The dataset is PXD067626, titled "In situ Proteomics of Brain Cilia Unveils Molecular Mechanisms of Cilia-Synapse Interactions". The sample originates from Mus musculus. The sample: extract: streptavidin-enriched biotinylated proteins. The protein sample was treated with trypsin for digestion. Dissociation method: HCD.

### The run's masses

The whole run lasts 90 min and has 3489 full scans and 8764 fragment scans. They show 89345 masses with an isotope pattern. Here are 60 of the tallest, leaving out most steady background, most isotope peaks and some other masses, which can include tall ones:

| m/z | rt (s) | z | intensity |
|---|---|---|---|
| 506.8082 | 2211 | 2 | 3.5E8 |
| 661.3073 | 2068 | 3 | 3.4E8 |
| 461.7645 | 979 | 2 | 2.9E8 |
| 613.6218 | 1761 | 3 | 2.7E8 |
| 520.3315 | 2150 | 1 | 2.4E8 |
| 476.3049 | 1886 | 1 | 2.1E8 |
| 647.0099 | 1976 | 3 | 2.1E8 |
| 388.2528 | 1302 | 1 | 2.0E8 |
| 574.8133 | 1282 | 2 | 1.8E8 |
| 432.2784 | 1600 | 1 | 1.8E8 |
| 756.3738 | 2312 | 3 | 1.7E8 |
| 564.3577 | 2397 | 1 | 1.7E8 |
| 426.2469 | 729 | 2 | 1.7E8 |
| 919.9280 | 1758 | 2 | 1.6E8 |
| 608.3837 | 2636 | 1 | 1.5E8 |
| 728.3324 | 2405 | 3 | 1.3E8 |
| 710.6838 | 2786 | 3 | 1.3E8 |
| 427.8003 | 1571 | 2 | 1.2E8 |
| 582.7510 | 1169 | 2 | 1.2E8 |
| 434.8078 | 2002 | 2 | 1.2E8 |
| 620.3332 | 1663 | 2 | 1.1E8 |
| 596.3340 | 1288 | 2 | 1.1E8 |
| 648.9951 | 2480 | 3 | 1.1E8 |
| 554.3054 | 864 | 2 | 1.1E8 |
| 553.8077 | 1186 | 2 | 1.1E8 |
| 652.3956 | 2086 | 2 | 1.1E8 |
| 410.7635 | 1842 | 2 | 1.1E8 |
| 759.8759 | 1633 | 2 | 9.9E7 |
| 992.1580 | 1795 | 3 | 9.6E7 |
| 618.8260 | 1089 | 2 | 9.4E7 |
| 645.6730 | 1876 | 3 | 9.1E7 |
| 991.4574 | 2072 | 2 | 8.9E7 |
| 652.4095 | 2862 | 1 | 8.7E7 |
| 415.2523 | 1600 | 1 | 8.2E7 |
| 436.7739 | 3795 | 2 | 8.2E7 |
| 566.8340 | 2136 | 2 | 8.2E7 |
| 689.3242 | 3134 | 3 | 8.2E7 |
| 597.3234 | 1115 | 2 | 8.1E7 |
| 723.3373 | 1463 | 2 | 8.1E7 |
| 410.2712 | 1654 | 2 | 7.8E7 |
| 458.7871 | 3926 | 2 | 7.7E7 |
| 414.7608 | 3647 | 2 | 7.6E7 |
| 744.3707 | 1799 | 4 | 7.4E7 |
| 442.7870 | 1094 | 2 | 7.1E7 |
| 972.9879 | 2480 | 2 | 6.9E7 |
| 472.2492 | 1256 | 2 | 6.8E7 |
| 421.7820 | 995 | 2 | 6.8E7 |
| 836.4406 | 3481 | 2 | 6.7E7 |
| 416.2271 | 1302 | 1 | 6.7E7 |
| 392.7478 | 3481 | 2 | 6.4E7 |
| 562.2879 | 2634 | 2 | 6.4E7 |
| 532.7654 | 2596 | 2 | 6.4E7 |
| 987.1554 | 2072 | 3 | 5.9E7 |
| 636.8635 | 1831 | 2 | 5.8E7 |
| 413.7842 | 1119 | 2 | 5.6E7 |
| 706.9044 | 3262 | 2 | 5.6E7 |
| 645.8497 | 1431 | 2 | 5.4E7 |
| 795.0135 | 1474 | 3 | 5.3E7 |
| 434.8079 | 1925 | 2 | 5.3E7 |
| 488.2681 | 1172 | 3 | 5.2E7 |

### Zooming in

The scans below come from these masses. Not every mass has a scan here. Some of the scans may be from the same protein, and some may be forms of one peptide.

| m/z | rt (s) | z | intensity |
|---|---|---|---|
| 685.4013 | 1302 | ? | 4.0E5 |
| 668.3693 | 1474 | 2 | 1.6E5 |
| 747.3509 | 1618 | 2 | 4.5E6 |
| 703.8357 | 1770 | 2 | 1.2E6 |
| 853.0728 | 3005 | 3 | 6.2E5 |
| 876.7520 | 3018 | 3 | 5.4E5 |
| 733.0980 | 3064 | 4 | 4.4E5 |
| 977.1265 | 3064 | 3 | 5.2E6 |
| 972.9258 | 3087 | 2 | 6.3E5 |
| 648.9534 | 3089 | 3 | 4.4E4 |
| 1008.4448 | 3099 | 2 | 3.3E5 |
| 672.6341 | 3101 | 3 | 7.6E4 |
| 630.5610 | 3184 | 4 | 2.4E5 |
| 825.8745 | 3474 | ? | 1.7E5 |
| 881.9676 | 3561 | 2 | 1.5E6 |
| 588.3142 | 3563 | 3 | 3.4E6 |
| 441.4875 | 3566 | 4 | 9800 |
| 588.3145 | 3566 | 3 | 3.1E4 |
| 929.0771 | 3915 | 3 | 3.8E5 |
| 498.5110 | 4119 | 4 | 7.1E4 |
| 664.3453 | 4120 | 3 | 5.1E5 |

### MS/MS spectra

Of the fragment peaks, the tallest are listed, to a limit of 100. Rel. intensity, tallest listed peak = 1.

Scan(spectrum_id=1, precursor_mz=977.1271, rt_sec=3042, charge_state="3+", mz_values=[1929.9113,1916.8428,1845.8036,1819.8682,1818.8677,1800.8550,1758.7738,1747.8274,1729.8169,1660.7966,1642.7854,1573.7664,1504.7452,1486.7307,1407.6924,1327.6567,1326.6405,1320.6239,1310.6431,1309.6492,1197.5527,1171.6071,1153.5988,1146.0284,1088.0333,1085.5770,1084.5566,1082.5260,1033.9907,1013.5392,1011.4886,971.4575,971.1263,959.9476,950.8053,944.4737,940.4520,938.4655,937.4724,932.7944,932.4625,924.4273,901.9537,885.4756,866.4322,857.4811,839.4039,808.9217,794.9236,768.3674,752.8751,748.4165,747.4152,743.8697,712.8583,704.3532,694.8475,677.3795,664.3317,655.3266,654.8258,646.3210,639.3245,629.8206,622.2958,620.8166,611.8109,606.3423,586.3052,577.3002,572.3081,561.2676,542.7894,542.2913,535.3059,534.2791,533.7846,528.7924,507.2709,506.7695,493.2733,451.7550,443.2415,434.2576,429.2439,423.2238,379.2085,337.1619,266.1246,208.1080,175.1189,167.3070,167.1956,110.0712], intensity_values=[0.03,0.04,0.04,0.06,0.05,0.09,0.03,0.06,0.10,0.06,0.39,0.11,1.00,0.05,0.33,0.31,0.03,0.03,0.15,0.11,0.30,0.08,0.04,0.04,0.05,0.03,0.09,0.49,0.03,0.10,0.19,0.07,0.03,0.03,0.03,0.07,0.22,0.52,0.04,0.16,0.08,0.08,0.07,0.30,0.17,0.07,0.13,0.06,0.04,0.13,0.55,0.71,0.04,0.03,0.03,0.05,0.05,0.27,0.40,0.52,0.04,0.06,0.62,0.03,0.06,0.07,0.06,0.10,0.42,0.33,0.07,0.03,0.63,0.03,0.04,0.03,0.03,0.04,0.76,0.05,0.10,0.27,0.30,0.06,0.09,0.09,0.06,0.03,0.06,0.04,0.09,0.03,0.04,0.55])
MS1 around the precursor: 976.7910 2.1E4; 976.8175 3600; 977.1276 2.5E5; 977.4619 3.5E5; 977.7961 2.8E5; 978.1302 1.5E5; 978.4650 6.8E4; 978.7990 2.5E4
Ion assignments: 175.1189 is y1 +R, 379.2085 is y3 +GF, 639.3245 is y5 +PY, 768.3674 is y6 +E, 839.4039 is y7 +A, 940.4520 is y8 +T, 1011.4886 is y9 +A, 1082.5260 is y10 +A, 1197.5527 is y11 +D, 1310.6431 is y12 +I, 1407.6924 is y13 +P, 704.3532 is y13^2, 1504.7452 is y14 +P, 752.8751 is y14^2, 1758.7738 is y16 +SS(ph), 1845.8036 is y17 +S, 1916.8428 is y18 +A, 434.2576 is b1 +(tmtpro)-E, 535.3059 is b2 +T, 606.3423 is b3 +A, 677.3795 is b4 +A, 748.4165 is b5 +A, 885.4756 is b6 +H, 443.2415 is b6^2, 1013.5392 is b7 +Q, 507.2709 is b7^2, 542.7894 is b8^2 +A, 1171.6071 is b9 +S, 586.3052 is b9^2, 629.8206 is b10^2 +S, 924.4273 is b15^2, 959.9476 is b16^2 +A, 1146.0284 is b20^2, 622.2958 is y5-NH3, 1486.7307 is y14-H2O, 743.8697 is y14-H2O^2, 1573.7664 is y15-H3PO4, 1660.7966 is y16-H3PO4, 1747.8274 is y17-H3PO4, 1818.8677 is y18-H3PO4, 533.7846 is b8-H2O^2, 534.2791 is b8-NH3^2, 1153.5988 is b9-H2O, 577.3002 is b9-H2O^2, 620.8166 is b10-H2O^2, 1327.6567 is b11-H3PO4, 664.3317 is b11-H3PO4^2, 712.8583 is b12-H3PO4^2, 857.4811 is a6, 944.4737 is parent-H3PO4^3, 971.1263 is parent-H2O^3, 971.4575 is parent-NH3^3, 266.1246 is int(HQ), 337.1619 is int(AHQ), 423.2238 is int(PPID), 110.0712 is imm. H, 1819.8682 is y18-H3PO4 M+1
Top hit: (tmtpro)-ETAAAHQASSS(ph)PPIDAATAEPYGFR
Certainty: probable, 90%
Next best: (tmtpro)-ETAAAHQASS(ph)SPPIDAATAEPYGFR [outside chance, 10%]
The site of the modification is ambiguous.

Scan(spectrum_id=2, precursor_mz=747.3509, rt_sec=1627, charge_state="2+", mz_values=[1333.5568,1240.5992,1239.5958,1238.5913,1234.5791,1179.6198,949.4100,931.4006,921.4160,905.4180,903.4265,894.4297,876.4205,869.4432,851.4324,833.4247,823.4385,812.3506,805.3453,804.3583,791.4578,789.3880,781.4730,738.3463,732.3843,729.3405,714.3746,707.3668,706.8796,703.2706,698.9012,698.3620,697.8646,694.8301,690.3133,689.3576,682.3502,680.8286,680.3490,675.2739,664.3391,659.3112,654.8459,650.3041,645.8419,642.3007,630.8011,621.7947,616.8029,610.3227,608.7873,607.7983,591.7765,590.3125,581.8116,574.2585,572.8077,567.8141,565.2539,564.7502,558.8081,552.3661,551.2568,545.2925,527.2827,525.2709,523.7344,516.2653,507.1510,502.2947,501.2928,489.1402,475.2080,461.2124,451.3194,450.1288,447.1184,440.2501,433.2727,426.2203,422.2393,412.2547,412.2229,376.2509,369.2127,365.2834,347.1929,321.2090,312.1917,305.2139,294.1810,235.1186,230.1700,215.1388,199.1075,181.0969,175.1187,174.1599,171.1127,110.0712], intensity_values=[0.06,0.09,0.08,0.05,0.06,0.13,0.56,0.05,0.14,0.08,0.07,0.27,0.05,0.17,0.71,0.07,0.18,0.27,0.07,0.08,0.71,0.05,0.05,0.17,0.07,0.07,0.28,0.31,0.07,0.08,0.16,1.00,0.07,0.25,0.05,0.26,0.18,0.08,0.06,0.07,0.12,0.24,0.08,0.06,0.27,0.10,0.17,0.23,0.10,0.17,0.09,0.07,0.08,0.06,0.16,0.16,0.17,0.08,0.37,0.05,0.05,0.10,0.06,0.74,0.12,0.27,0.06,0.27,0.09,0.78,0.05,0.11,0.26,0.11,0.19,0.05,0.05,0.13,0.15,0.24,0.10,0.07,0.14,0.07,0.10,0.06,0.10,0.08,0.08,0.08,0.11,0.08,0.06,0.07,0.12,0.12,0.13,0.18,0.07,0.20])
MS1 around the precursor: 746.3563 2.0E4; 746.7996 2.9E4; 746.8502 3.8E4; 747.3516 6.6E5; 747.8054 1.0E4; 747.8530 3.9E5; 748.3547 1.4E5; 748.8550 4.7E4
Ion assignments: 347.1929 is y4, 545.2925 is y6 +PT, 682.3502 is y7 +H, 894.4297 is y9 +PD, 433.2727 is b1 +(tmtpro)-Q, 812.3506 is b4 +S(ph)PD, 949.4100 is b5 +H, 475.2080 is b5^2, 523.7344 is b6^2 +P, 574.2585 is b7^2 +T, 630.8011 is b8^2 +L, 659.3112 is b9^2 +G, 694.8301 is b10^2 +A, 527.2827 is y6-H2O, 664.3391 is y7-H2O, 876.4205 is y9-H2O, 502.2947 is b2-H3PO4, 714.3746 is b4-H3PO4, 851.4324 is b5-H3PO4, 931.4006 is b5-H2O, 426.2203 is b5-H3PO4^2, 525.2709 is b7-H3PO4^2, 565.2539 is b7-H2O^2, 581.8116 is b8-H3PO4^2, 621.7947 is b8-H2O^2, 610.3227 is b9-H3PO4^2, 650.3041 is b9-H2O^2, 645.8419 is b10-H3PO4^2, 921.4160 is a5, 698.3620 is parent-H3PO4^2, 738.3463 is parent-H2O^2, 171.1127 is int(LG), 181.0969 is int(PT-H2O), 199.1075 is int(PT), 215.1388 is int(TL), 235.1186 is int(HP), 294.1810 is int(PTL-H2O), 312.1917 is int(PTL), 369.2127 is int(PTLG), 440.2501 is int(PTLGA), 110.0712 is imm. H, 305.2139 is tag ion
Top hit: (tmtpro)-QS(ph)PDHPTLGAS
Certainty: secure, 99%

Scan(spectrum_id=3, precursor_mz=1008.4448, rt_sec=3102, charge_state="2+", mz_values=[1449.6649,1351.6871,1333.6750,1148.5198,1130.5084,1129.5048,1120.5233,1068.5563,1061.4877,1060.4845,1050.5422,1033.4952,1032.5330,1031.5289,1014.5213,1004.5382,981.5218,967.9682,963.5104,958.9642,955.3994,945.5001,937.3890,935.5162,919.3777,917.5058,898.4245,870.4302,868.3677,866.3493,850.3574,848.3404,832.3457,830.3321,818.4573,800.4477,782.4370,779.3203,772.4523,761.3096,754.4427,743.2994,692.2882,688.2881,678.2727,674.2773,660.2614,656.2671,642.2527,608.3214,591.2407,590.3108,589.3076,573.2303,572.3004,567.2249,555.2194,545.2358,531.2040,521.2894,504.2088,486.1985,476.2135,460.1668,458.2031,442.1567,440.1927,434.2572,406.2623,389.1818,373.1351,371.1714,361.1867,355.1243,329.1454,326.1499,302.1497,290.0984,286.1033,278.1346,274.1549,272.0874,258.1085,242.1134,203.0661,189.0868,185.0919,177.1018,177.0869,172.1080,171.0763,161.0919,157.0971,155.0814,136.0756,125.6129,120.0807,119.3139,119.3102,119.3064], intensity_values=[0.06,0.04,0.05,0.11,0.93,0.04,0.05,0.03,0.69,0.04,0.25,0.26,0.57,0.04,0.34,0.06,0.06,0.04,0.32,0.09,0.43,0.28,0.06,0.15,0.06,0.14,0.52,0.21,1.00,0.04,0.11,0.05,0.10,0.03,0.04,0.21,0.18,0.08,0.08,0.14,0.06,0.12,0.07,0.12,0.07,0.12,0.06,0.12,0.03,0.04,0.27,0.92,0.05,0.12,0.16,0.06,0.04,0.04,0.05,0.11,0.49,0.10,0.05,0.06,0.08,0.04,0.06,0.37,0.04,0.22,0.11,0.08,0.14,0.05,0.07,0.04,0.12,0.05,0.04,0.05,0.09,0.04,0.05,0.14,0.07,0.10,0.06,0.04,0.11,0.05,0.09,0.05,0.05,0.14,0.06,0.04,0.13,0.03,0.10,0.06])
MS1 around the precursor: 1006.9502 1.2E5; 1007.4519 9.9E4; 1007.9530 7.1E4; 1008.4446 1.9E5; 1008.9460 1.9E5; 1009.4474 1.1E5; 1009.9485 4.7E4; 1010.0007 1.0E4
Ion assignments: 177.0869 is y2 +SA, 278.1346 is y3 +T, 567.2249 is y6 +SDS, 868.3677 is y9 +PGF, 955.3994 is y10 +S, 434.2572 is b1 +(tmtpro)-E, 521.2894 is b2 +S, 688.2881 is b3 +S(ph), 898.4245 is b5 +PL, 1061.4877 is b6 +Y, 1148.5198 is b7 +S, 1449.6649 is b10 +PGF, 850.3574 is y9-H2O, 937.3890 is y10-H2O, 590.3108 is b3-H3PO4, 800.4477 is b5-H3PO4, 963.5104 is b6-H3PO4, 1050.5422 is b7-H3PO4, 1130.5084 is b7-H2O, 1351.6871 is b10-H3PO4, 406.2623 is a1, 870.4302 is a5, 1033.4952 is a6, 1120.5233 is a7, 155.0814 is int(PG), 157.0971 is int(SP-CO), 161.0919 is int(ST-CO), 171.0763 is int(ST-H2O), 185.0919 is int(SP), 189.0868 is int(ST), 203.0661 is int(SD), 242.1134 is int(SPG), 272.0874 is int(SDS-H2O), 290.0984 is int(SDS), 302.1497 is int(PGF), 389.1818 is int(SPGF), 504.2088 is int(PGFSD), 591.2407 is int(PGFSDS), 120.0807 is imm. F, 136.0756 is imm. Y
Top hit: (tmtpro)-ESS(ph)PLYSPGFSDSTSA
Certainty: secure, 99%

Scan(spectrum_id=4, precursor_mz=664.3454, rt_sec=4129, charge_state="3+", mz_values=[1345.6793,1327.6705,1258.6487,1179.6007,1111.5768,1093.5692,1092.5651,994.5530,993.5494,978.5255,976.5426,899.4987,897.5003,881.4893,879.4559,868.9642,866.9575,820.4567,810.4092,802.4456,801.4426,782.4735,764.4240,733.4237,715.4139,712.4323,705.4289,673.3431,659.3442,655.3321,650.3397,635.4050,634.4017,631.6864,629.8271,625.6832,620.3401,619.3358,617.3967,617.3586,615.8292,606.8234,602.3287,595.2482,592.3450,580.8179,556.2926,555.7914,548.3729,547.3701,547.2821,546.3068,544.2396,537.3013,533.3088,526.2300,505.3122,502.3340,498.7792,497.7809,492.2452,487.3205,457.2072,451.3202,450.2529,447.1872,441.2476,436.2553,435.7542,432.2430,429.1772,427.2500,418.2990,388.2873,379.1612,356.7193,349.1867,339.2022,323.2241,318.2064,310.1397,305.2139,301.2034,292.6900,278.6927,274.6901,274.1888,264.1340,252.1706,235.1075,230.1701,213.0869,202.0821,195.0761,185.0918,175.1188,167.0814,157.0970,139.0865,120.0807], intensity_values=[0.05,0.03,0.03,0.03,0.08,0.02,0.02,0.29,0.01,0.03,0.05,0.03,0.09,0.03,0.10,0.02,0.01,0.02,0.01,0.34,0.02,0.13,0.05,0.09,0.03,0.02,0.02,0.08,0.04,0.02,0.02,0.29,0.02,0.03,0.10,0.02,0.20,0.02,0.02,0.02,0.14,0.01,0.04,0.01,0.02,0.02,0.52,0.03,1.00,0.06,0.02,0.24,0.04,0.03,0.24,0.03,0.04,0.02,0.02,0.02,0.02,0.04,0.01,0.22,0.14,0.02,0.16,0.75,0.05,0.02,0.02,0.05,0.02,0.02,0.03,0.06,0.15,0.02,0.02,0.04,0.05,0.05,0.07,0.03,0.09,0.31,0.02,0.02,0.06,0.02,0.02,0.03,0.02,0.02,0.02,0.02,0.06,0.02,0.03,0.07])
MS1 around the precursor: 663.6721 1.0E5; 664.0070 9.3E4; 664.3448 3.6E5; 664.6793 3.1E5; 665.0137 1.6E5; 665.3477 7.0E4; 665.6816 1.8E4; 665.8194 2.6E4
Ion assignments: 451.3202 is y1 +K(tmtpro), 548.3729 is y2 +P, 274.6901 is y2^2, 635.4050 is y3 +S, 318.2064 is y3^2, 782.4735 is y4 +F, 897.5003 is y5 +D, 994.5530 is y6 +P, 497.7809 is y6^2, 546.3068 is y7^2 +P, 533.3088 is b2 +(tmtpro)-PM, 620.3401 is b3 +S, 733.4237 is b4 +I, 617.3967 is y3-H2O, 976.5426 is y6-H2O, 537.3013 is y7-H2O^2, 580.8179 is y8-H3PO4^2, 602.3287 is b3-H2O, 715.4139 is b4-H2O, 802.4456 is b5-H3PO4, 899.4987 is b6-H3PO4, 1111.5768 is b8-H3PO4, 1258.6487 is b9-H3PO4, 1345.6793 is b10-H3PO4, 505.3122 is a2, 592.3450 is a3, 705.4289 is a4, 631.6864 is parent-H3PO4^3, 157.0970 is int(SP-CO), 167.0814 is int(SP-H2O), 185.0918 is int(SP), 213.0869 is int(PD), 235.1075 is int(FS), 310.1397 is int(PPD), 447.1872 is int(PDFS), 457.2072 is int(PPDF), 544.2396 is int(PPDFS), 120.0807 is imm. F, 305.2139 is tag ion
Top hit: (tmtpro)-PMSIS(ph)PPDFSPK(tmtpro)
Certainty: secure, 98%

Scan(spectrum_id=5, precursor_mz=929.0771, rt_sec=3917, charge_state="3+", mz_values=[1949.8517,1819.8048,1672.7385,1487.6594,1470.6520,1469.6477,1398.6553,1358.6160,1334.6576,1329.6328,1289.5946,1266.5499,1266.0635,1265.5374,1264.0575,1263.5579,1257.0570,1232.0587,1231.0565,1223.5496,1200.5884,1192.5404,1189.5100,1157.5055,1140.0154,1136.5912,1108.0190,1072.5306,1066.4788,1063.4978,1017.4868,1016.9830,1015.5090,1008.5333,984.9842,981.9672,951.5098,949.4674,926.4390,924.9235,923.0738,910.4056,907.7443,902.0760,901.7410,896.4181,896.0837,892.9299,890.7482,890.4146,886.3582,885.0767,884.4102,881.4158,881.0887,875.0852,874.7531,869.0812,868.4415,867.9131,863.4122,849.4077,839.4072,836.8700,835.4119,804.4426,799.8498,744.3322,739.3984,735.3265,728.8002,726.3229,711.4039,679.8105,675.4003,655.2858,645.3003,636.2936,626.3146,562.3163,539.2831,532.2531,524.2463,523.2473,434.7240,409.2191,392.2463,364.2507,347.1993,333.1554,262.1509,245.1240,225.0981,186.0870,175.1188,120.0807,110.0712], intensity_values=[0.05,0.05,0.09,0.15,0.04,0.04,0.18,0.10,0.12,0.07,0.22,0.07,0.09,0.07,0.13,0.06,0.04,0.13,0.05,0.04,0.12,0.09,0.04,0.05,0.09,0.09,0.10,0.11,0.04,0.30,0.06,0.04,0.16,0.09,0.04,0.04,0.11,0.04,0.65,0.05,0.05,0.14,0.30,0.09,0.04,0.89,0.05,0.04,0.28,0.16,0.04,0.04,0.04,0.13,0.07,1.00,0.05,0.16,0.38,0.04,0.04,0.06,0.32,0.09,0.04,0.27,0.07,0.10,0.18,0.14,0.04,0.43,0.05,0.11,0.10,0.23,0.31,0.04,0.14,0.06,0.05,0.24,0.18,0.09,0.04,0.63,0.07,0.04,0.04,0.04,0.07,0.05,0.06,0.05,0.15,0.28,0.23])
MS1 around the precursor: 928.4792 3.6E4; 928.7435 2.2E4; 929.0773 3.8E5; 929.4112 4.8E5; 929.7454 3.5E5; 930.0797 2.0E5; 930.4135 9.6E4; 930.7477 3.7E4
Ion assignments: 175.1188 is y1 +R, 262.1509 is y2 +S, 409.2191 is y3 +F, 524.2463 is y4 +D, 655.2858 is y5 +M, 726.3229 is y6 +A, 839.4072 is y7 +L, 926.4390 is y8 +S, 1063.4978 is y9 +H, 532.2531 is y9^2, 1192.5404 is y10 +E, 1289.5946 is y11 +P, 645.3003 is y11^2, 728.8002 is y12^2 +S(ph), 392.2463 is b1 +(tmtpro)-S, 539.2831 is b2 +M(ox), 626.3146 is b3 +S, 739.3984 is b4 +I, 868.4415 is b5 +E, 1015.5090 is b6 +F, 1072.5306 is b7 +G, 1200.5884 is b8 +Q, 1329.6328 is b9 +E, 245.1240 is y2-NH3, 523.2473 is y9-H2O^2, 636.2936 is y11-H2O^2, 1358.6160 is y12-H3PO4, 679.8105 is y12-H3PO4^2, 1487.6594 is y13-H3PO4, 744.3322 is y13-H3PO4^2, 1672.7385 is y15-H3PO4, 836.8700 is y15-H3PO4^2, 1819.8048 is y16-H3PO4, 910.4056 is y16-H3PO4^2, 562.3163 is b3-CH4SO, 675.4003 is b4-CH4SO, 804.4426 is b5-CH4SO, 951.5098 is b6-CH4SO, 1008.5333 is b7-CH4SO, 1136.5912 is b8-CH4SO, 1398.6553 is b10-H3PO4, 924.9235 is b14-H3PO4^2, 1016.9830 is b16-H3PO4^2, 1140.0154 is b18-H3PO4^2, 1257.0570 is b20-H3PO4^2, 364.2507 is a1, 711.4039 is a4, 896.4181 is parent-H3PO4^3, 907.7443 is parent-CH4SO^3, 923.0738 is parent-H2O^3, 186.0870 is int(GQ), 225.0981 is int(HS), 333.1554 is int(FGQ), 110.0712 is imm. H, 120.0807 is imm. F, 1017.4868 is b16-H3PO4^2 M+1
Top hit: (tmtpro)-SM(ox)SIEFGQES(ph)PEHSLAMDFSR
Certainty: secure, 99%

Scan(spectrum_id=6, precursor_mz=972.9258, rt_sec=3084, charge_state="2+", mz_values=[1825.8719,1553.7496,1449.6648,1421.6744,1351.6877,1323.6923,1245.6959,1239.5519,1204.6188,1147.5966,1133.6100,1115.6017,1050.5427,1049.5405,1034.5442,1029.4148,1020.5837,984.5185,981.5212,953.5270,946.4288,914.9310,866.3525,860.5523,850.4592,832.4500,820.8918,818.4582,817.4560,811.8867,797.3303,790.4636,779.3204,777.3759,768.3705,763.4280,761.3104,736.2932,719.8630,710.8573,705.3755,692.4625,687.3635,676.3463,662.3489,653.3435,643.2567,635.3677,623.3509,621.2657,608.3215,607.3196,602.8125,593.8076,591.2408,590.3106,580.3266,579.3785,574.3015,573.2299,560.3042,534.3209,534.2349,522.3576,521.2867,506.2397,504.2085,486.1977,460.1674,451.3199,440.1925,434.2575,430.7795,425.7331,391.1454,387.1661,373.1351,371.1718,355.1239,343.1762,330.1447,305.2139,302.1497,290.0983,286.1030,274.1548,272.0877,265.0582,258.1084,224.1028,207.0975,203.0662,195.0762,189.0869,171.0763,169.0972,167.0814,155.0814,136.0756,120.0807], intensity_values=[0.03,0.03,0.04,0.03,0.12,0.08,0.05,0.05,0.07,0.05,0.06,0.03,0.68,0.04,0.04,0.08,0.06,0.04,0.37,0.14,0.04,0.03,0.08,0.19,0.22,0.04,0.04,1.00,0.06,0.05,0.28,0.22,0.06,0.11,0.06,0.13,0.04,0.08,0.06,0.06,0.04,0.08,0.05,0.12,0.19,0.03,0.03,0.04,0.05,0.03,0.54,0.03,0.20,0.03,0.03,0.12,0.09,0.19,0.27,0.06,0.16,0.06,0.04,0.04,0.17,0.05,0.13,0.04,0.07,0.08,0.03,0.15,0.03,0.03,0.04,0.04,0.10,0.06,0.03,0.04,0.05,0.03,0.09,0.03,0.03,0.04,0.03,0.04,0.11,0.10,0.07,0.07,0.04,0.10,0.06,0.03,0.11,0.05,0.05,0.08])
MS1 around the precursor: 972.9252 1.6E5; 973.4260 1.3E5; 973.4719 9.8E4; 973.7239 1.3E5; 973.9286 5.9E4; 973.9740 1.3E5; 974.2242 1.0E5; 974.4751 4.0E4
Relative to scan 3, this peptide measures about 71.04 Da lighter. Recurring here: scan 3's b1, b2 and b10. Shifted by that mass: scan 3's y3 to 207.0975 (y2 here), y9 to 797.3303 (y8 here).
Ion assignments: 207.0975 is y2 +TS, 643.2567 is y6, 797.3303 is y8 +PG, 434.2575 is b1 +(tmtpro)-E, 521.2867 is b2 +S, 608.3215 is b3 +S, 705.3755 is b4 +P, 818.4582 is b5 +L, 981.5212 is b6 +Y, 1449.6648 is b10, 189.0869 is y2-H2O, 391.1454 is y4-H2O, 779.3204 is y8-H2O, 866.3525 is y9-H3PO4, 1029.4148 is y10-H3PO4, 1239.5519 is y12-H3PO4, 590.3106 is b3-H2O, 687.3635 is b4-H2O, 1050.5427 is b7-H3PO4, 1147.5966 is b8-H3PO4, 1204.6188 is b9-H3PO4, 1351.6877 is b10-H3PO4, 1553.7496 is b12-H3PO4, 580.3266 is a3, 790.4636 is a5, 953.5270 is a6, 1421.6744 is a10, 155.0814 is int(PG), 203.0662 is int(SD), 265.0582 is int(S(ph)P), 272.0877 is int(SDS-H2O), 290.0983 is int(SDS), 302.1497 is int(PGF), 504.2085 is int(PGFSD), 591.2408 is int(PGFSDS), 120.0807 is imm. F, 136.0756 is imm. Y, 305.2139 is tag ion
Top hit: (tmtpro)-ESSPLYS(ph)PGFSDSTS
Certainty: secure, 99%

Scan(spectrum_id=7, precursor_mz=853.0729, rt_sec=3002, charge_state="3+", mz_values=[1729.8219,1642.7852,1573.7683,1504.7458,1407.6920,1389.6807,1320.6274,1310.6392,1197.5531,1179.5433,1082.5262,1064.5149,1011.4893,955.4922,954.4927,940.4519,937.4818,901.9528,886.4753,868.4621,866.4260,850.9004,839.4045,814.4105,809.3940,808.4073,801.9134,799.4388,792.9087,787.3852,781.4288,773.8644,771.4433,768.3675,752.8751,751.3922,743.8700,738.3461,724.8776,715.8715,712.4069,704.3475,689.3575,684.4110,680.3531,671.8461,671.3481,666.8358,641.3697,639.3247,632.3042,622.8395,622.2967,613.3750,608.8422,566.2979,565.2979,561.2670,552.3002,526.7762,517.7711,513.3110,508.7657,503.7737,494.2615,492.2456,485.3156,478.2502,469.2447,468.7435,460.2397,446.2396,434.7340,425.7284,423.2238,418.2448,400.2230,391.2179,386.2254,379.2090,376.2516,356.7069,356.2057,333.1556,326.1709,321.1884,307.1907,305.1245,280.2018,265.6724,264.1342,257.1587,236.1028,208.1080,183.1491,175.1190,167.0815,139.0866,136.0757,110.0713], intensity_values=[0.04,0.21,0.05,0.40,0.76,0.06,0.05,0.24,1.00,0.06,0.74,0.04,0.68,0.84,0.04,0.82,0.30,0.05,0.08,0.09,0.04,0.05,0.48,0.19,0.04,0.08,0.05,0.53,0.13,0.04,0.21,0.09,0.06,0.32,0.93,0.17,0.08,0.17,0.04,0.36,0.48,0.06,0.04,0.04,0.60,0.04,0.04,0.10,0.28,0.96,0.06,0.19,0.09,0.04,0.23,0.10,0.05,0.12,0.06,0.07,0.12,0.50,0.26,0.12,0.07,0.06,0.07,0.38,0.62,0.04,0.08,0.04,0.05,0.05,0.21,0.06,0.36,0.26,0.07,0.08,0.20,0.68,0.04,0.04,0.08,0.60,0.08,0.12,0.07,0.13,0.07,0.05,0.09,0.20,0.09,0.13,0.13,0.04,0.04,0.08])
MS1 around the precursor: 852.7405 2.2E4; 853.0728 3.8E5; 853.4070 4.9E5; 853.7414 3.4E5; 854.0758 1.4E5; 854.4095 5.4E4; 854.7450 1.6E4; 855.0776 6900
Relative to scan 1, this peptide measures about 372.16 Da lighter. The peaks in common include that scan's y9, y10, y11, y12, y13, y13^2, y14 and y14^2. Moved by the same mass, divided by the ion's charge: scan 1's b5 to 376.2516 (b1 here), b6 to 513.3110 (b2 here), b6^2 to 257.1587 (b2^2 here), b7 to 641.3697 (b3 here), b7^2 to 321.1884 (b3^2 here).
Ion assignments: 175.1190 is y1 +R, 379.2090 is y3 +GF, 639.3247 is y5 +PY, 768.3675 is y6 +E, 839.4045 is y7 +A, 940.4519 is y8 +T, 1011.4893 is y9 +A, 1082.5262 is y10 +A, 1197.5531 is y11 +D, 1310.6392 is y12 +I, 1407.6920 is y13 +P, 704.3475 is y13^2, 1504.7458 is y14 +P, 752.8751 is y14^2, 376.2516 is b1 +(tmtpro)-A, 513.3110 is b2 +H, 257.1587 is b2^2, 641.3697 is b3 +Q, 321.1884 is b3^2, 712.4069 is b4 +A, 356.7069 is b4^2, 799.4388 is b5 +S, 400.2230 is b5^2, 886.4753 is b6 +S, 738.3461 is b11^2, 773.8644 is b12^2 +A, 622.2967 is y5-NH3, 1064.5149 is y10-H2O, 1179.5433 is y11-H2O, 1389.6807 is y13-H2O, 743.8700 is y14-H2O^2, 1573.7683 is y15-H3PO4, 787.3852 is y15-H3PO4^2, 781.4288 is b5-H2O, 391.2179 is b5-H2O^2, 868.4621 is b6-H2O, 434.7340 is b6-H2O^2, 955.4922 is b7-H3PO4, 478.2502 is b7-H3PO4^2, 526.7762 is b8-H3PO4^2, 689.3575 is b11-H3PO4^2, 724.8776 is b12-H3PO4^2, 850.9004 is b14-H2O^2, 485.3156 is a2, 613.3750 is a3, 684.4110 is a4, 771.4433 is a5, 326.1709 is int(PID), 423.2238 is int(PPID), 494.2615 is int(PPIDA), 565.2979 is int(PPIDAA), 110.0713 is imm. H, 136.0757 is imm. Y
Top hit: (tmtpro)-AHQASSS(ph)PPIDAATAEPYGFR
Certainty: secure, 98%

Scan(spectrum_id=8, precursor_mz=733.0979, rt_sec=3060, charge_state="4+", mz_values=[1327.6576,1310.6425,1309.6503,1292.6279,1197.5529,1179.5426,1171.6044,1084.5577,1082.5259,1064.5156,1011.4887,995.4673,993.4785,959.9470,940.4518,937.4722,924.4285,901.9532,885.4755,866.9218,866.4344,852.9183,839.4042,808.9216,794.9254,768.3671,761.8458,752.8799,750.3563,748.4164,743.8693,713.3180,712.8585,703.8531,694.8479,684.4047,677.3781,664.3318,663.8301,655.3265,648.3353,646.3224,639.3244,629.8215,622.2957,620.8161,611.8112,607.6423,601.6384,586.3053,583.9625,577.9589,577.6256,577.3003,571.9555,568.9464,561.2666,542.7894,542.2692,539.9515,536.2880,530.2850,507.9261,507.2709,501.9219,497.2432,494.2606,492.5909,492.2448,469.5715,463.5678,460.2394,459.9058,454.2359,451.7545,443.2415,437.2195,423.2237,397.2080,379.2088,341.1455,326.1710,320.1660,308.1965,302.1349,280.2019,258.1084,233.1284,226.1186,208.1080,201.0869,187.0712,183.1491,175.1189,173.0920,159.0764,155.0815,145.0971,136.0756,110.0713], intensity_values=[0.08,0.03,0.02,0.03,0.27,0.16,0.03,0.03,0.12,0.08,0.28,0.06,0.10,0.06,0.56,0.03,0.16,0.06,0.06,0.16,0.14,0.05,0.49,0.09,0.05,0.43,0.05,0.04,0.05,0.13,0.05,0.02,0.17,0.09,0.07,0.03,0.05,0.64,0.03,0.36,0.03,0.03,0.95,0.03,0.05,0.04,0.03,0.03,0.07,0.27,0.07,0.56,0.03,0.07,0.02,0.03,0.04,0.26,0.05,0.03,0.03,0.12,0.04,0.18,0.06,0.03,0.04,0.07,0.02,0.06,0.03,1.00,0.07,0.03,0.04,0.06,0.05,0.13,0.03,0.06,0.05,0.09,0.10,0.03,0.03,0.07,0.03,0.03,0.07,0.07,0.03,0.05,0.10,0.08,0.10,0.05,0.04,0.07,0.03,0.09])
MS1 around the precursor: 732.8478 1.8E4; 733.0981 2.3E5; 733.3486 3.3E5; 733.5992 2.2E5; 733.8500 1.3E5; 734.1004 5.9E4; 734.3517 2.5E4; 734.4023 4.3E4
The same neutral mass as scan 1, at another charge and at about the same time. Recurring here: scan 1's y6, y7, y8, y9, y10, y11, y12 and y14^2.
Ion assignments: 175.1189 is y1 +R, 379.2088 is y3 +GF, 542.2692 is y4 +Y, 639.3244 is y5 +P, 320.1660 is y5^2, 768.3671 is y6 +E, 839.4042 is y7 +A, 940.4518 is y8 +T, 1011.4887 is y9 +A, 1082.5259 is y10 +A, 1197.5529 is y11 +D, 1310.6425 is y12 +I, 752.8799 is y14^2 +PP, 677.3781 is b4, 748.4164 is b5 +A, 885.4755 is b6 +H, 443.2415 is b6^2, 507.2709 is b7^2 +Q, 542.7894 is b8^2 +A, 1171.6044 is b9 +S, 586.3053 is b9^2, 629.8215 is b10^2 +S, 713.3180 is b11^2 +S(ph), 761.8458 is b12^2 +P, 866.9218 is b14^2 +PI, 924.4285 is b15^2 +D, 959.9470 is b16^2 +A, 995.4673 is b17^2 +A, 622.2957 is y5-NH3, 750.3563 is y6-H2O, 993.4785 is y9-H2O, 497.2432 is y9-H2O^2, 1064.5156 is y10-H2O, 1179.5426 is y11-H2O, 1292.6279 is y12-H2O, 743.8693 is y14-H2O^2, 577.3003 is b9-H2O^2, 620.8161 is b10-H2O^2, 1327.6576 is b11-H3PO4, 664.3318 is b11-H3PO4^2, 712.8585 is b12-H3PO4^2, 145.0971 is int(TA-CO), 155.0815 is int(TA-H2O), 159.0764 is int(AS), 173.0920 is int(TA), 187.0712 is int(DA), 201.0869 is int(AE), 258.1084 is int(DAA), 302.1349 is int(TAE), 308.1965 is int(PPI), 326.1710 is int(PID), 397.2080 is int(PIDA), 423.2237 is int(PPID), 494.2606 is int(PPIDA), 110.0713 is imm. H, 136.0756 is imm. Y
Top hit: (tmtpro)-ETAAAHQASSS(ph)PPIDAATAEPYGFR
Certainty: uncertain, 60%
Next best: (tmtpro)-ETAAAHQASS(ph)SPPIDAATAEPYGFR [outside chance, 35%]
The site of the modification is ambiguous.

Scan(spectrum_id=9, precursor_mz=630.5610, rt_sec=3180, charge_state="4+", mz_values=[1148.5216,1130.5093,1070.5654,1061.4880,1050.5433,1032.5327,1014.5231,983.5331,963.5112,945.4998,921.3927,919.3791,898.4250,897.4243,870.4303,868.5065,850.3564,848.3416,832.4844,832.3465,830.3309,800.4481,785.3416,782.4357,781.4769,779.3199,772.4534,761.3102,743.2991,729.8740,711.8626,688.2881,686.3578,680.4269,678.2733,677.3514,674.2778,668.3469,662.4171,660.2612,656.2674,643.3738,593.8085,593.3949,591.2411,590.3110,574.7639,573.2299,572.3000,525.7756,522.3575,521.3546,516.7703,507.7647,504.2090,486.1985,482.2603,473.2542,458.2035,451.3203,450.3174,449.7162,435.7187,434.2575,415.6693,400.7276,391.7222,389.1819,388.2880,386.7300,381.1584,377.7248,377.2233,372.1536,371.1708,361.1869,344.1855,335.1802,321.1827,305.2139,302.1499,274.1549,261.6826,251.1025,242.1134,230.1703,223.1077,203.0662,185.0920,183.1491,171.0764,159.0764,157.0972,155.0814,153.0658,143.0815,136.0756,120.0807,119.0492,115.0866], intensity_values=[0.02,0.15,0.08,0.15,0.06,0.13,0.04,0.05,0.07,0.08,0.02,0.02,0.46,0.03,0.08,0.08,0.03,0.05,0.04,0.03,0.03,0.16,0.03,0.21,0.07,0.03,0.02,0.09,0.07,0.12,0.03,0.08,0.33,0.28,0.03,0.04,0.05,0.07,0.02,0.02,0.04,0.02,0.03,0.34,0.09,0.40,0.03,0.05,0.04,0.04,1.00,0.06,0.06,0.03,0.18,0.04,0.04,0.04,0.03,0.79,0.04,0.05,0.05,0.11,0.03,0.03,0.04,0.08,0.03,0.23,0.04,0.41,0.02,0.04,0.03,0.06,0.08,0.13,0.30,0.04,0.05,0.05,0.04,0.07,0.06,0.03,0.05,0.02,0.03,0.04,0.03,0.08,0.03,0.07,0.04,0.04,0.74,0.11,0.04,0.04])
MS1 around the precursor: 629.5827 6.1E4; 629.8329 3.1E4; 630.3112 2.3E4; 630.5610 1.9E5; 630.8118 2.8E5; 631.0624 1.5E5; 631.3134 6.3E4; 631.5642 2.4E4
Against scan 3, this peptide measures about 503.34 Da heavier. Recurring here: that scan's b1, b3, b5, b6 and b7. Moved by the same mass: scan 3's y2 to 680.4269 (y4 here), y3 to 781.4769 (y5 here), y6 to 1070.5654 (y8 here).
Ion assignments: 451.3203 is y1 +K(tmtpro), 522.3575 is y2 +A, 261.6826 is y2^2, 593.3949 is y3 +A, 680.4269 is y4 +S, 781.4769 is y5 +T, 868.5065 is y6 +S, 983.5331 is y7 +D, 1070.5654 is y8 +S, 686.3578 is y11^2 +PGF, 729.8740 is y12^2 +S, 434.2575 is b1 +(tmtpro)-E, 688.2881 is b3 +SS(ph), 785.3416 is b4 +P, 898.4250 is b5 +L, 1061.4880 is b6 +Y, 1148.5216 is b7 +S, 662.4171 is y4-H2O, 677.3514 is y11-H2O^2, 590.3110 is b3-H3PO4, 800.4481 is b5-H3PO4, 963.5112 is b6-H3PO4, 1050.5433 is b7-H3PO4, 1130.5093 is b7-H2O, 870.4303 is a5, 115.0866 is int(AA-CO), 143.0815 is int(AA), 155.0814 is int(PG), 157.0972 is int(SP-CO), 159.0764 is int(SA), 185.0920 is int(SP), 203.0662 is int(SD), 223.1077 is int(YS-CO), 242.1134 is int(SPG), 251.1025 is int(YS), 302.1499 is int(PGF), 389.1819 is int(SPGF), 504.2090 is int(PGFSD), 591.2411 is int(PGFSDS), 120.0807 is imm. F, 136.0756 is imm. Y, 305.2139 is tag ion
Top hit: (tmtpro)-ESS(ph)PLYSPGFSDSTSAAK(tmtpro)
Certainty: uncertain, 55%
Next best: (tmtpro)-ES(ph)SPLYSPGFSDSTSAAK(tmtpro) [uncertain, 40%]
The site of the modification is ambiguous.

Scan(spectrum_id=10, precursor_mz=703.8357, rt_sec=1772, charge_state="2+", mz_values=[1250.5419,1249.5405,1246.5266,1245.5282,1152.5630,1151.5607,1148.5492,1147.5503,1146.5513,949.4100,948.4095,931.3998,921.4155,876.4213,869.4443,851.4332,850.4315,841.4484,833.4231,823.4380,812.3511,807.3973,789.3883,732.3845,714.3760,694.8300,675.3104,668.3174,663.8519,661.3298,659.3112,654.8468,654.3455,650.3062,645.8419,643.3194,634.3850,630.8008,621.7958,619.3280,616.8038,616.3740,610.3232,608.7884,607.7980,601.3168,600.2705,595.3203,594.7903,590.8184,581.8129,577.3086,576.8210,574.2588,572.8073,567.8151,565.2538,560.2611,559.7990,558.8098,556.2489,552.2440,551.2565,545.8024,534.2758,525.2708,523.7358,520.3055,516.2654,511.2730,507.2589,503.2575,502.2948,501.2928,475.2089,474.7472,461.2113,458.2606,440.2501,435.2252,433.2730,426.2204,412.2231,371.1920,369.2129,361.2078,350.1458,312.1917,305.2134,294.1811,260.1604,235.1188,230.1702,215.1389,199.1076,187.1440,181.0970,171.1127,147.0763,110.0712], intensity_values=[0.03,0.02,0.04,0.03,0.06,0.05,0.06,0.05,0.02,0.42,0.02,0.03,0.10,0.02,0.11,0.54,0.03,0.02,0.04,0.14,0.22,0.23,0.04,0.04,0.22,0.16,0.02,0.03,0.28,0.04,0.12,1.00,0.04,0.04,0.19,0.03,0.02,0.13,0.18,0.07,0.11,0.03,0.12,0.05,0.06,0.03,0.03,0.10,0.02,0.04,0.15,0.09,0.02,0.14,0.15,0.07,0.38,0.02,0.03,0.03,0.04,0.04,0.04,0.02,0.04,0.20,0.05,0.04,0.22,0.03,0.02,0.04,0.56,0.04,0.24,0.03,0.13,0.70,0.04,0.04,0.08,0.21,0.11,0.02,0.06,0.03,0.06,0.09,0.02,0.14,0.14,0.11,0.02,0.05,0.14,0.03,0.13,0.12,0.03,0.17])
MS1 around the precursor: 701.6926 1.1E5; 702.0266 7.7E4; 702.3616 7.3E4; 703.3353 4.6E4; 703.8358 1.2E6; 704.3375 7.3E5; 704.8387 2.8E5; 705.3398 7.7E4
Relative to scan 2, the neutral mass is about 87.03 Da lighter. Recurring here: that scan's b1, b4, b5, b5^2, b6^2, b7^2, b8^2 and b9^2. Shifted by that mass: that scan's y4 to 260.1604 (y3 here), y6 to 458.2606 (y5 here), y7 to 595.3203 (y6 here), y9 to 807.3973 (y8 here).
Ion assignments: 147.0763 is y2 +GA, 260.1604 is y3 +L, 361.2078 is y4 +T, 458.2606 is y5 +P, 595.3203 is y6 +H, 807.3973 is y8 +PD, 433.2730 is b1 +(tmtpro)-Q, 600.2705 is b2 +S(ph), 812.3511 is b4 +PD, 949.4100 is b5 +H, 475.2089 is b5^2, 523.7358 is b6^2 +P, 574.2588 is b7^2 +T, 630.8008 is b8^2 +L, 659.3112 is b9^2 +G, 440.2501 is y5-H2O, 577.3086 is y6-H2O, 789.3883 is y8-H2O, 876.4213 is y9-H3PO4, 502.2948 is b2-H3PO4, 714.3760 is b4-H3PO4, 851.4332 is b5-H3PO4, 931.3998 is b5-H2O, 426.2204 is b5-H3PO4^2, 474.7472 is b6-H3PO4^2, 525.2708 is b7-H3PO4^2, 565.2538 is b7-H2O^2, 581.8129 is b8-H3PO4^2, 621.7958 is b8-H2O^2, 610.3232 is b9-H3PO4^2, 650.3062 is b9-H2O^2, 921.4155 is a5, 654.8468 is parent-H3PO4^2, 694.8300 is parent-H2O^2, 171.1127 is int(LG), 181.0970 is int(PT-H2O), 187.1440 is int(TL-CO), 199.1076 is int(PT), 215.1389 is int(TL), 235.1188 is int(HP), 294.1811 is int(PTL-H2O), 312.1917 is int(PTL), 350.1458 is int(PDH), 369.2129 is int(PTLG), 661.3298 is int(PDHPTL), 110.0712 is imm. H, 305.2134 is tag ion
Top hit: (tmtpro)-QS(ph)PDHPTLGA
Certainty: secure, 99%

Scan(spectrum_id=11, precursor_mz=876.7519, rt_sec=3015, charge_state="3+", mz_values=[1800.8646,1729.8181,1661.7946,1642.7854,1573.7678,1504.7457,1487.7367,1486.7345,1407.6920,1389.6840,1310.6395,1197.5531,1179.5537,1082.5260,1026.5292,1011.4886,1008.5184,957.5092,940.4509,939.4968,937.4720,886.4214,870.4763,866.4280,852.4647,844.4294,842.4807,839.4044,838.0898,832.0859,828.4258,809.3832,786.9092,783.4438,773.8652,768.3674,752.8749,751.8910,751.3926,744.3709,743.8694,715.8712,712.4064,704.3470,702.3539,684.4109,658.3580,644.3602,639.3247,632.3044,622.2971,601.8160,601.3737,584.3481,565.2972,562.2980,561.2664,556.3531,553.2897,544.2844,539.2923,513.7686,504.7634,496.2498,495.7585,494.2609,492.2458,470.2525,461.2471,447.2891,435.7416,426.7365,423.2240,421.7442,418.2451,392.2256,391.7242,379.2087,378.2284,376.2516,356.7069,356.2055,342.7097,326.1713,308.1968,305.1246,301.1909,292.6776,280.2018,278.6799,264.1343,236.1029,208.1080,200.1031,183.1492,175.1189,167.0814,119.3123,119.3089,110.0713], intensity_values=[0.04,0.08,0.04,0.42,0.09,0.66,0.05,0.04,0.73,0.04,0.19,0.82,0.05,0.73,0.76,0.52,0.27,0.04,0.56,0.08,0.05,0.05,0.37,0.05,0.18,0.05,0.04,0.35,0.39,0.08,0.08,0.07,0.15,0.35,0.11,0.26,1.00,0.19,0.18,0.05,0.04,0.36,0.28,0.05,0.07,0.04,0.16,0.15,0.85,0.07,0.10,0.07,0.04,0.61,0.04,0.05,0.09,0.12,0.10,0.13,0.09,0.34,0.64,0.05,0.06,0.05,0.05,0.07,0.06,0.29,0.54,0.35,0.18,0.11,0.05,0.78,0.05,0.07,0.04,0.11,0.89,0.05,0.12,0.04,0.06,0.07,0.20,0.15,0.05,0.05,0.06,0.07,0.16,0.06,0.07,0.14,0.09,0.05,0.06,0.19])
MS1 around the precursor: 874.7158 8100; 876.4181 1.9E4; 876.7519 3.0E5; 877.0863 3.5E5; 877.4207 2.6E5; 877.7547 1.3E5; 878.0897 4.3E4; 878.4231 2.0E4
Against scan 7, this peptide measures about 71.04 Da heavier. The peaks in common include scan 7's y9, y10, y11, y12, y13, y13^2, y14 and y14^2. Shifted by that mass, divided by the ion's charge: that scan's b2 to 584.3481 (b3 here), b2^2 to 292.6776 (b3^2 here), b3 to 712.4064 (b4 here), b3^2 to 356.7069 (b4^2 here), b4 to 783.4438 (b5 here).
Ion assignments: 175.1189 is y1 +R, 379.2087 is y3 +GF, 639.3247 is y5 +PY, 768.3674 is y6 +E, 839.4044 is y7 +A, 940.4509 is y8 +T, 1011.4886 is y9 +A, 1082.5260 is y10 +A, 1197.5531 is y11 +D, 1310.6395 is y12 +I, 1407.6920 is y13 +P, 704.3470 is y13^2, 1504.7457 is y14 +P, 752.8749 is y14^2, 376.2516 is b1 +(tmtpro)-A, 447.2891 is b2 +A, 584.3481 is b3 +H, 292.6776 is b3^2, 712.4064 is b4 +Q, 356.7069 is b4^2, 783.4438 is b5 +A, 392.2256 is b5^2, 870.4763 is b6 +S, 435.7416 is b6^2, 957.5092 is b7 +S, 773.8652 is b12^2, 809.3832 is b13^2 +A, 622.2971 is y5-NH3, 1179.5537 is y11-H2O, 1389.6840 is y13-H2O, 1486.7345 is y14-H2O, 743.8694 is y14-H2O^2, 1573.7678 is y15-H3PO4, 852.4647 is b6-H2O, 426.7365 is b6-H2O^2, 939.4968 is b7-H2O, 470.2525 is b7-H2O^2, 1026.5292 is b8-H3PO4, 513.7686 is b8-H3PO4^2, 562.2980 is b9-H3PO4^2, 886.4214 is b15-H2O^2, 556.3531 is a3, 684.4109 is a4, 842.4807 is a6, 200.1031 is int(QA), 308.1968 is int(PPI), 326.1713 is int(PID), 423.2240 is int(PPID), 494.2609 is int(PPIDA), 565.2972 is int(PPIDAA), 110.0713 is imm. H, 744.3709 is y14-H2O^2 M+1, 1487.7367 is y14-H2O M+1
Top hit: (tmtpro)-AAHQASSS(ph)PPIDAATAEPYGFR
Certainty: probable, 95%

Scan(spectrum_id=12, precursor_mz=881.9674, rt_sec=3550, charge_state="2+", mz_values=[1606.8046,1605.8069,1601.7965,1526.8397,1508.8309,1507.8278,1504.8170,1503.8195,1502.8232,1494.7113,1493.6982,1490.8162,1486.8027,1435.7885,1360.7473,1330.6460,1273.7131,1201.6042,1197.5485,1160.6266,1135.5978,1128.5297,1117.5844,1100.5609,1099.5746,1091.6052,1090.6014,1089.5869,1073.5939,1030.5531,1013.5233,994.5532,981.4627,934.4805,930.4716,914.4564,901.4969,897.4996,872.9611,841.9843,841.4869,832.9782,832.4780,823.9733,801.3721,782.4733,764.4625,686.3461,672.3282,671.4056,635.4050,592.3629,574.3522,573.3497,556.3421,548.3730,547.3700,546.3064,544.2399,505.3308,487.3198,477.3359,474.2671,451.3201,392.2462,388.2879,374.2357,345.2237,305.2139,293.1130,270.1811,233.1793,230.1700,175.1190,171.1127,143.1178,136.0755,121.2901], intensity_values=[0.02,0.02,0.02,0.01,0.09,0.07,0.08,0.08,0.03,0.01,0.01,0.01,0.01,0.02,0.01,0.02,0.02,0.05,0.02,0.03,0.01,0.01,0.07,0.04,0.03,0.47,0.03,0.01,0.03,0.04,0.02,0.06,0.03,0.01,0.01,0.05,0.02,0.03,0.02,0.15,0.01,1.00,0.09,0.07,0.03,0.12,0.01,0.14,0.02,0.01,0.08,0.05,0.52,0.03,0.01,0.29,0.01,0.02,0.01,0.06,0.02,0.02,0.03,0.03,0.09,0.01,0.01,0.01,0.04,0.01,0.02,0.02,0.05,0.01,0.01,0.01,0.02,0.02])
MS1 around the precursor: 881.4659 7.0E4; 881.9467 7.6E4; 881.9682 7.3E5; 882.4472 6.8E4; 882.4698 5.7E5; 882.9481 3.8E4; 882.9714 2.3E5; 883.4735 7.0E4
Compared with scan 4, the neutral mass is about 228.09 Da lighter. Recurring here: scan 4's y1, y2, y3, y4, y5, y6 and y7^2. Shifted by that mass: scan 4's b3 to 392.2462 (b1 here), b4 to 505.3308 (b2 here).
Ion assignments: 451.3201 is y1 +K(tmtpro), 548.3730 is y2 +P, 635.4050 is y3 +S, 782.4733 is y4 +F, 897.4996 is y5 +D, 994.5532 is y6 +P, 1091.6052 is y7 +P, 546.3064 is y7^2, 686.3461 is y9^2 +IS(ph), 392.2462 is b1 +(tmtpro)-S, 505.3308 is b2 +I, 672.3282 is b3 +S(ph), 981.4627 is b6 +PPD, 1128.5297 is b7 +F, 764.4625 is y4-H2O, 1073.5939 is y7-H2O, 1160.6266 is y8-H3PO4, 1273.7131 is y9-H3PO4, 487.3198 is b2-H2O, 574.3522 is b3-H3PO4, 671.4056 is b4-H3PO4, 1030.5531 is b7-H3PO4, 1117.5844 is b8-H3PO4, 1197.5485 is b8-H2O, 477.3359 is a2, 832.9782 is parent-H3PO4^2, 872.9611 is parent-H2O^2, 544.2399 is int(PPDFS), 305.2139 is tag ion
Top hit: (tmtpro)-SIS(ph)PPDFSPK(tmtpro)
Certainty: secure, 99%

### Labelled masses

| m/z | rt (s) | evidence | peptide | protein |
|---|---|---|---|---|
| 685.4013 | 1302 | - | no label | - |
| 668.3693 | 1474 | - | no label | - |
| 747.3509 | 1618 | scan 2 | (tmtpro)-QS(ph)PDHPTLGAS | Map1b |
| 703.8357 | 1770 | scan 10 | (tmtpro)-QS(ph)PDHPTLGA | Map1b |
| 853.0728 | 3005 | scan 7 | (tmtpro)-AHQASSS(ph)PPIDAATAEPYGFR | Map1b |
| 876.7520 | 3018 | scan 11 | (tmtpro)-AAHQASSS(ph)PPIDAATAEPYGFR | Map1b |
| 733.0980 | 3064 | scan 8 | (tmtpro)-ETAAAHQASSS(ph)PPIDAATAEPYGFR (site uncertain) | Map1b |
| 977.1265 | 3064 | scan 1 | (tmtpro)-ETAAAHQASSS(ph)PPIDAATAEPYGFR (site uncertain) | Map1b |
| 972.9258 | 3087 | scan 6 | (tmtpro)-ESSPLYS(ph)PGFSDSTS | Map1b |
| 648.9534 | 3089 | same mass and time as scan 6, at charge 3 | (tmtpro)-ESSPLYS(ph)PGFSDSTS | Map1b |
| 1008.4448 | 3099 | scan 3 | (tmtpro)-ESS(ph)PLYSPGFSDSTSA | Map1b |
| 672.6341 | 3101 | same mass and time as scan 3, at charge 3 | (tmtpro)-ESS(ph)PLYSPGFSDSTSA | Map1b |
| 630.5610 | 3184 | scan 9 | (tmtpro)-ESS(ph)PLYSPGFSDSTSAAK(tmtpro) (site uncertain) | Map1b |
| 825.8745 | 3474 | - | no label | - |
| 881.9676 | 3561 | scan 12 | (tmtpro)-SIS(ph)PPDFSPK(tmtpro) | Map1b |
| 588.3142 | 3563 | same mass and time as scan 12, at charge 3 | (tmtpro)-SIS(ph)PPDFSPK(tmtpro) | Map1b |
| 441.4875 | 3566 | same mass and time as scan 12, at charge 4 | (tmtpro)-SIS(ph)PPDFSPK(tmtpro) | Map1b |
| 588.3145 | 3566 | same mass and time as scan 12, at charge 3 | (tmtpro)-SIS(ph)PPDFSPK(tmtpro) | Map1b |
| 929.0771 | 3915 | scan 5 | (tmtpro)-SM(ox)SIEFGQES(ph)PEHSLAMDFSR | Map1b |
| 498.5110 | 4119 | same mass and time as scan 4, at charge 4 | (tmtpro)-PMSIS(ph)PPDFSPK(tmtpro) | Map1b |
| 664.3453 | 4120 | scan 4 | (tmtpro)-PMSIS(ph)PPDFSPK(tmtpro) | Map1b |

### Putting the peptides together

- Scans 1, 2, 3, 4, 5, 6, 7, 8, 9, 10, 11 and 12: 11 peptides of Microtubule-associated protein 1B (Map1b, P14873). These scans cover residues 1612-1623, 1640-1671 and 1787-1829 of its 2464 residues.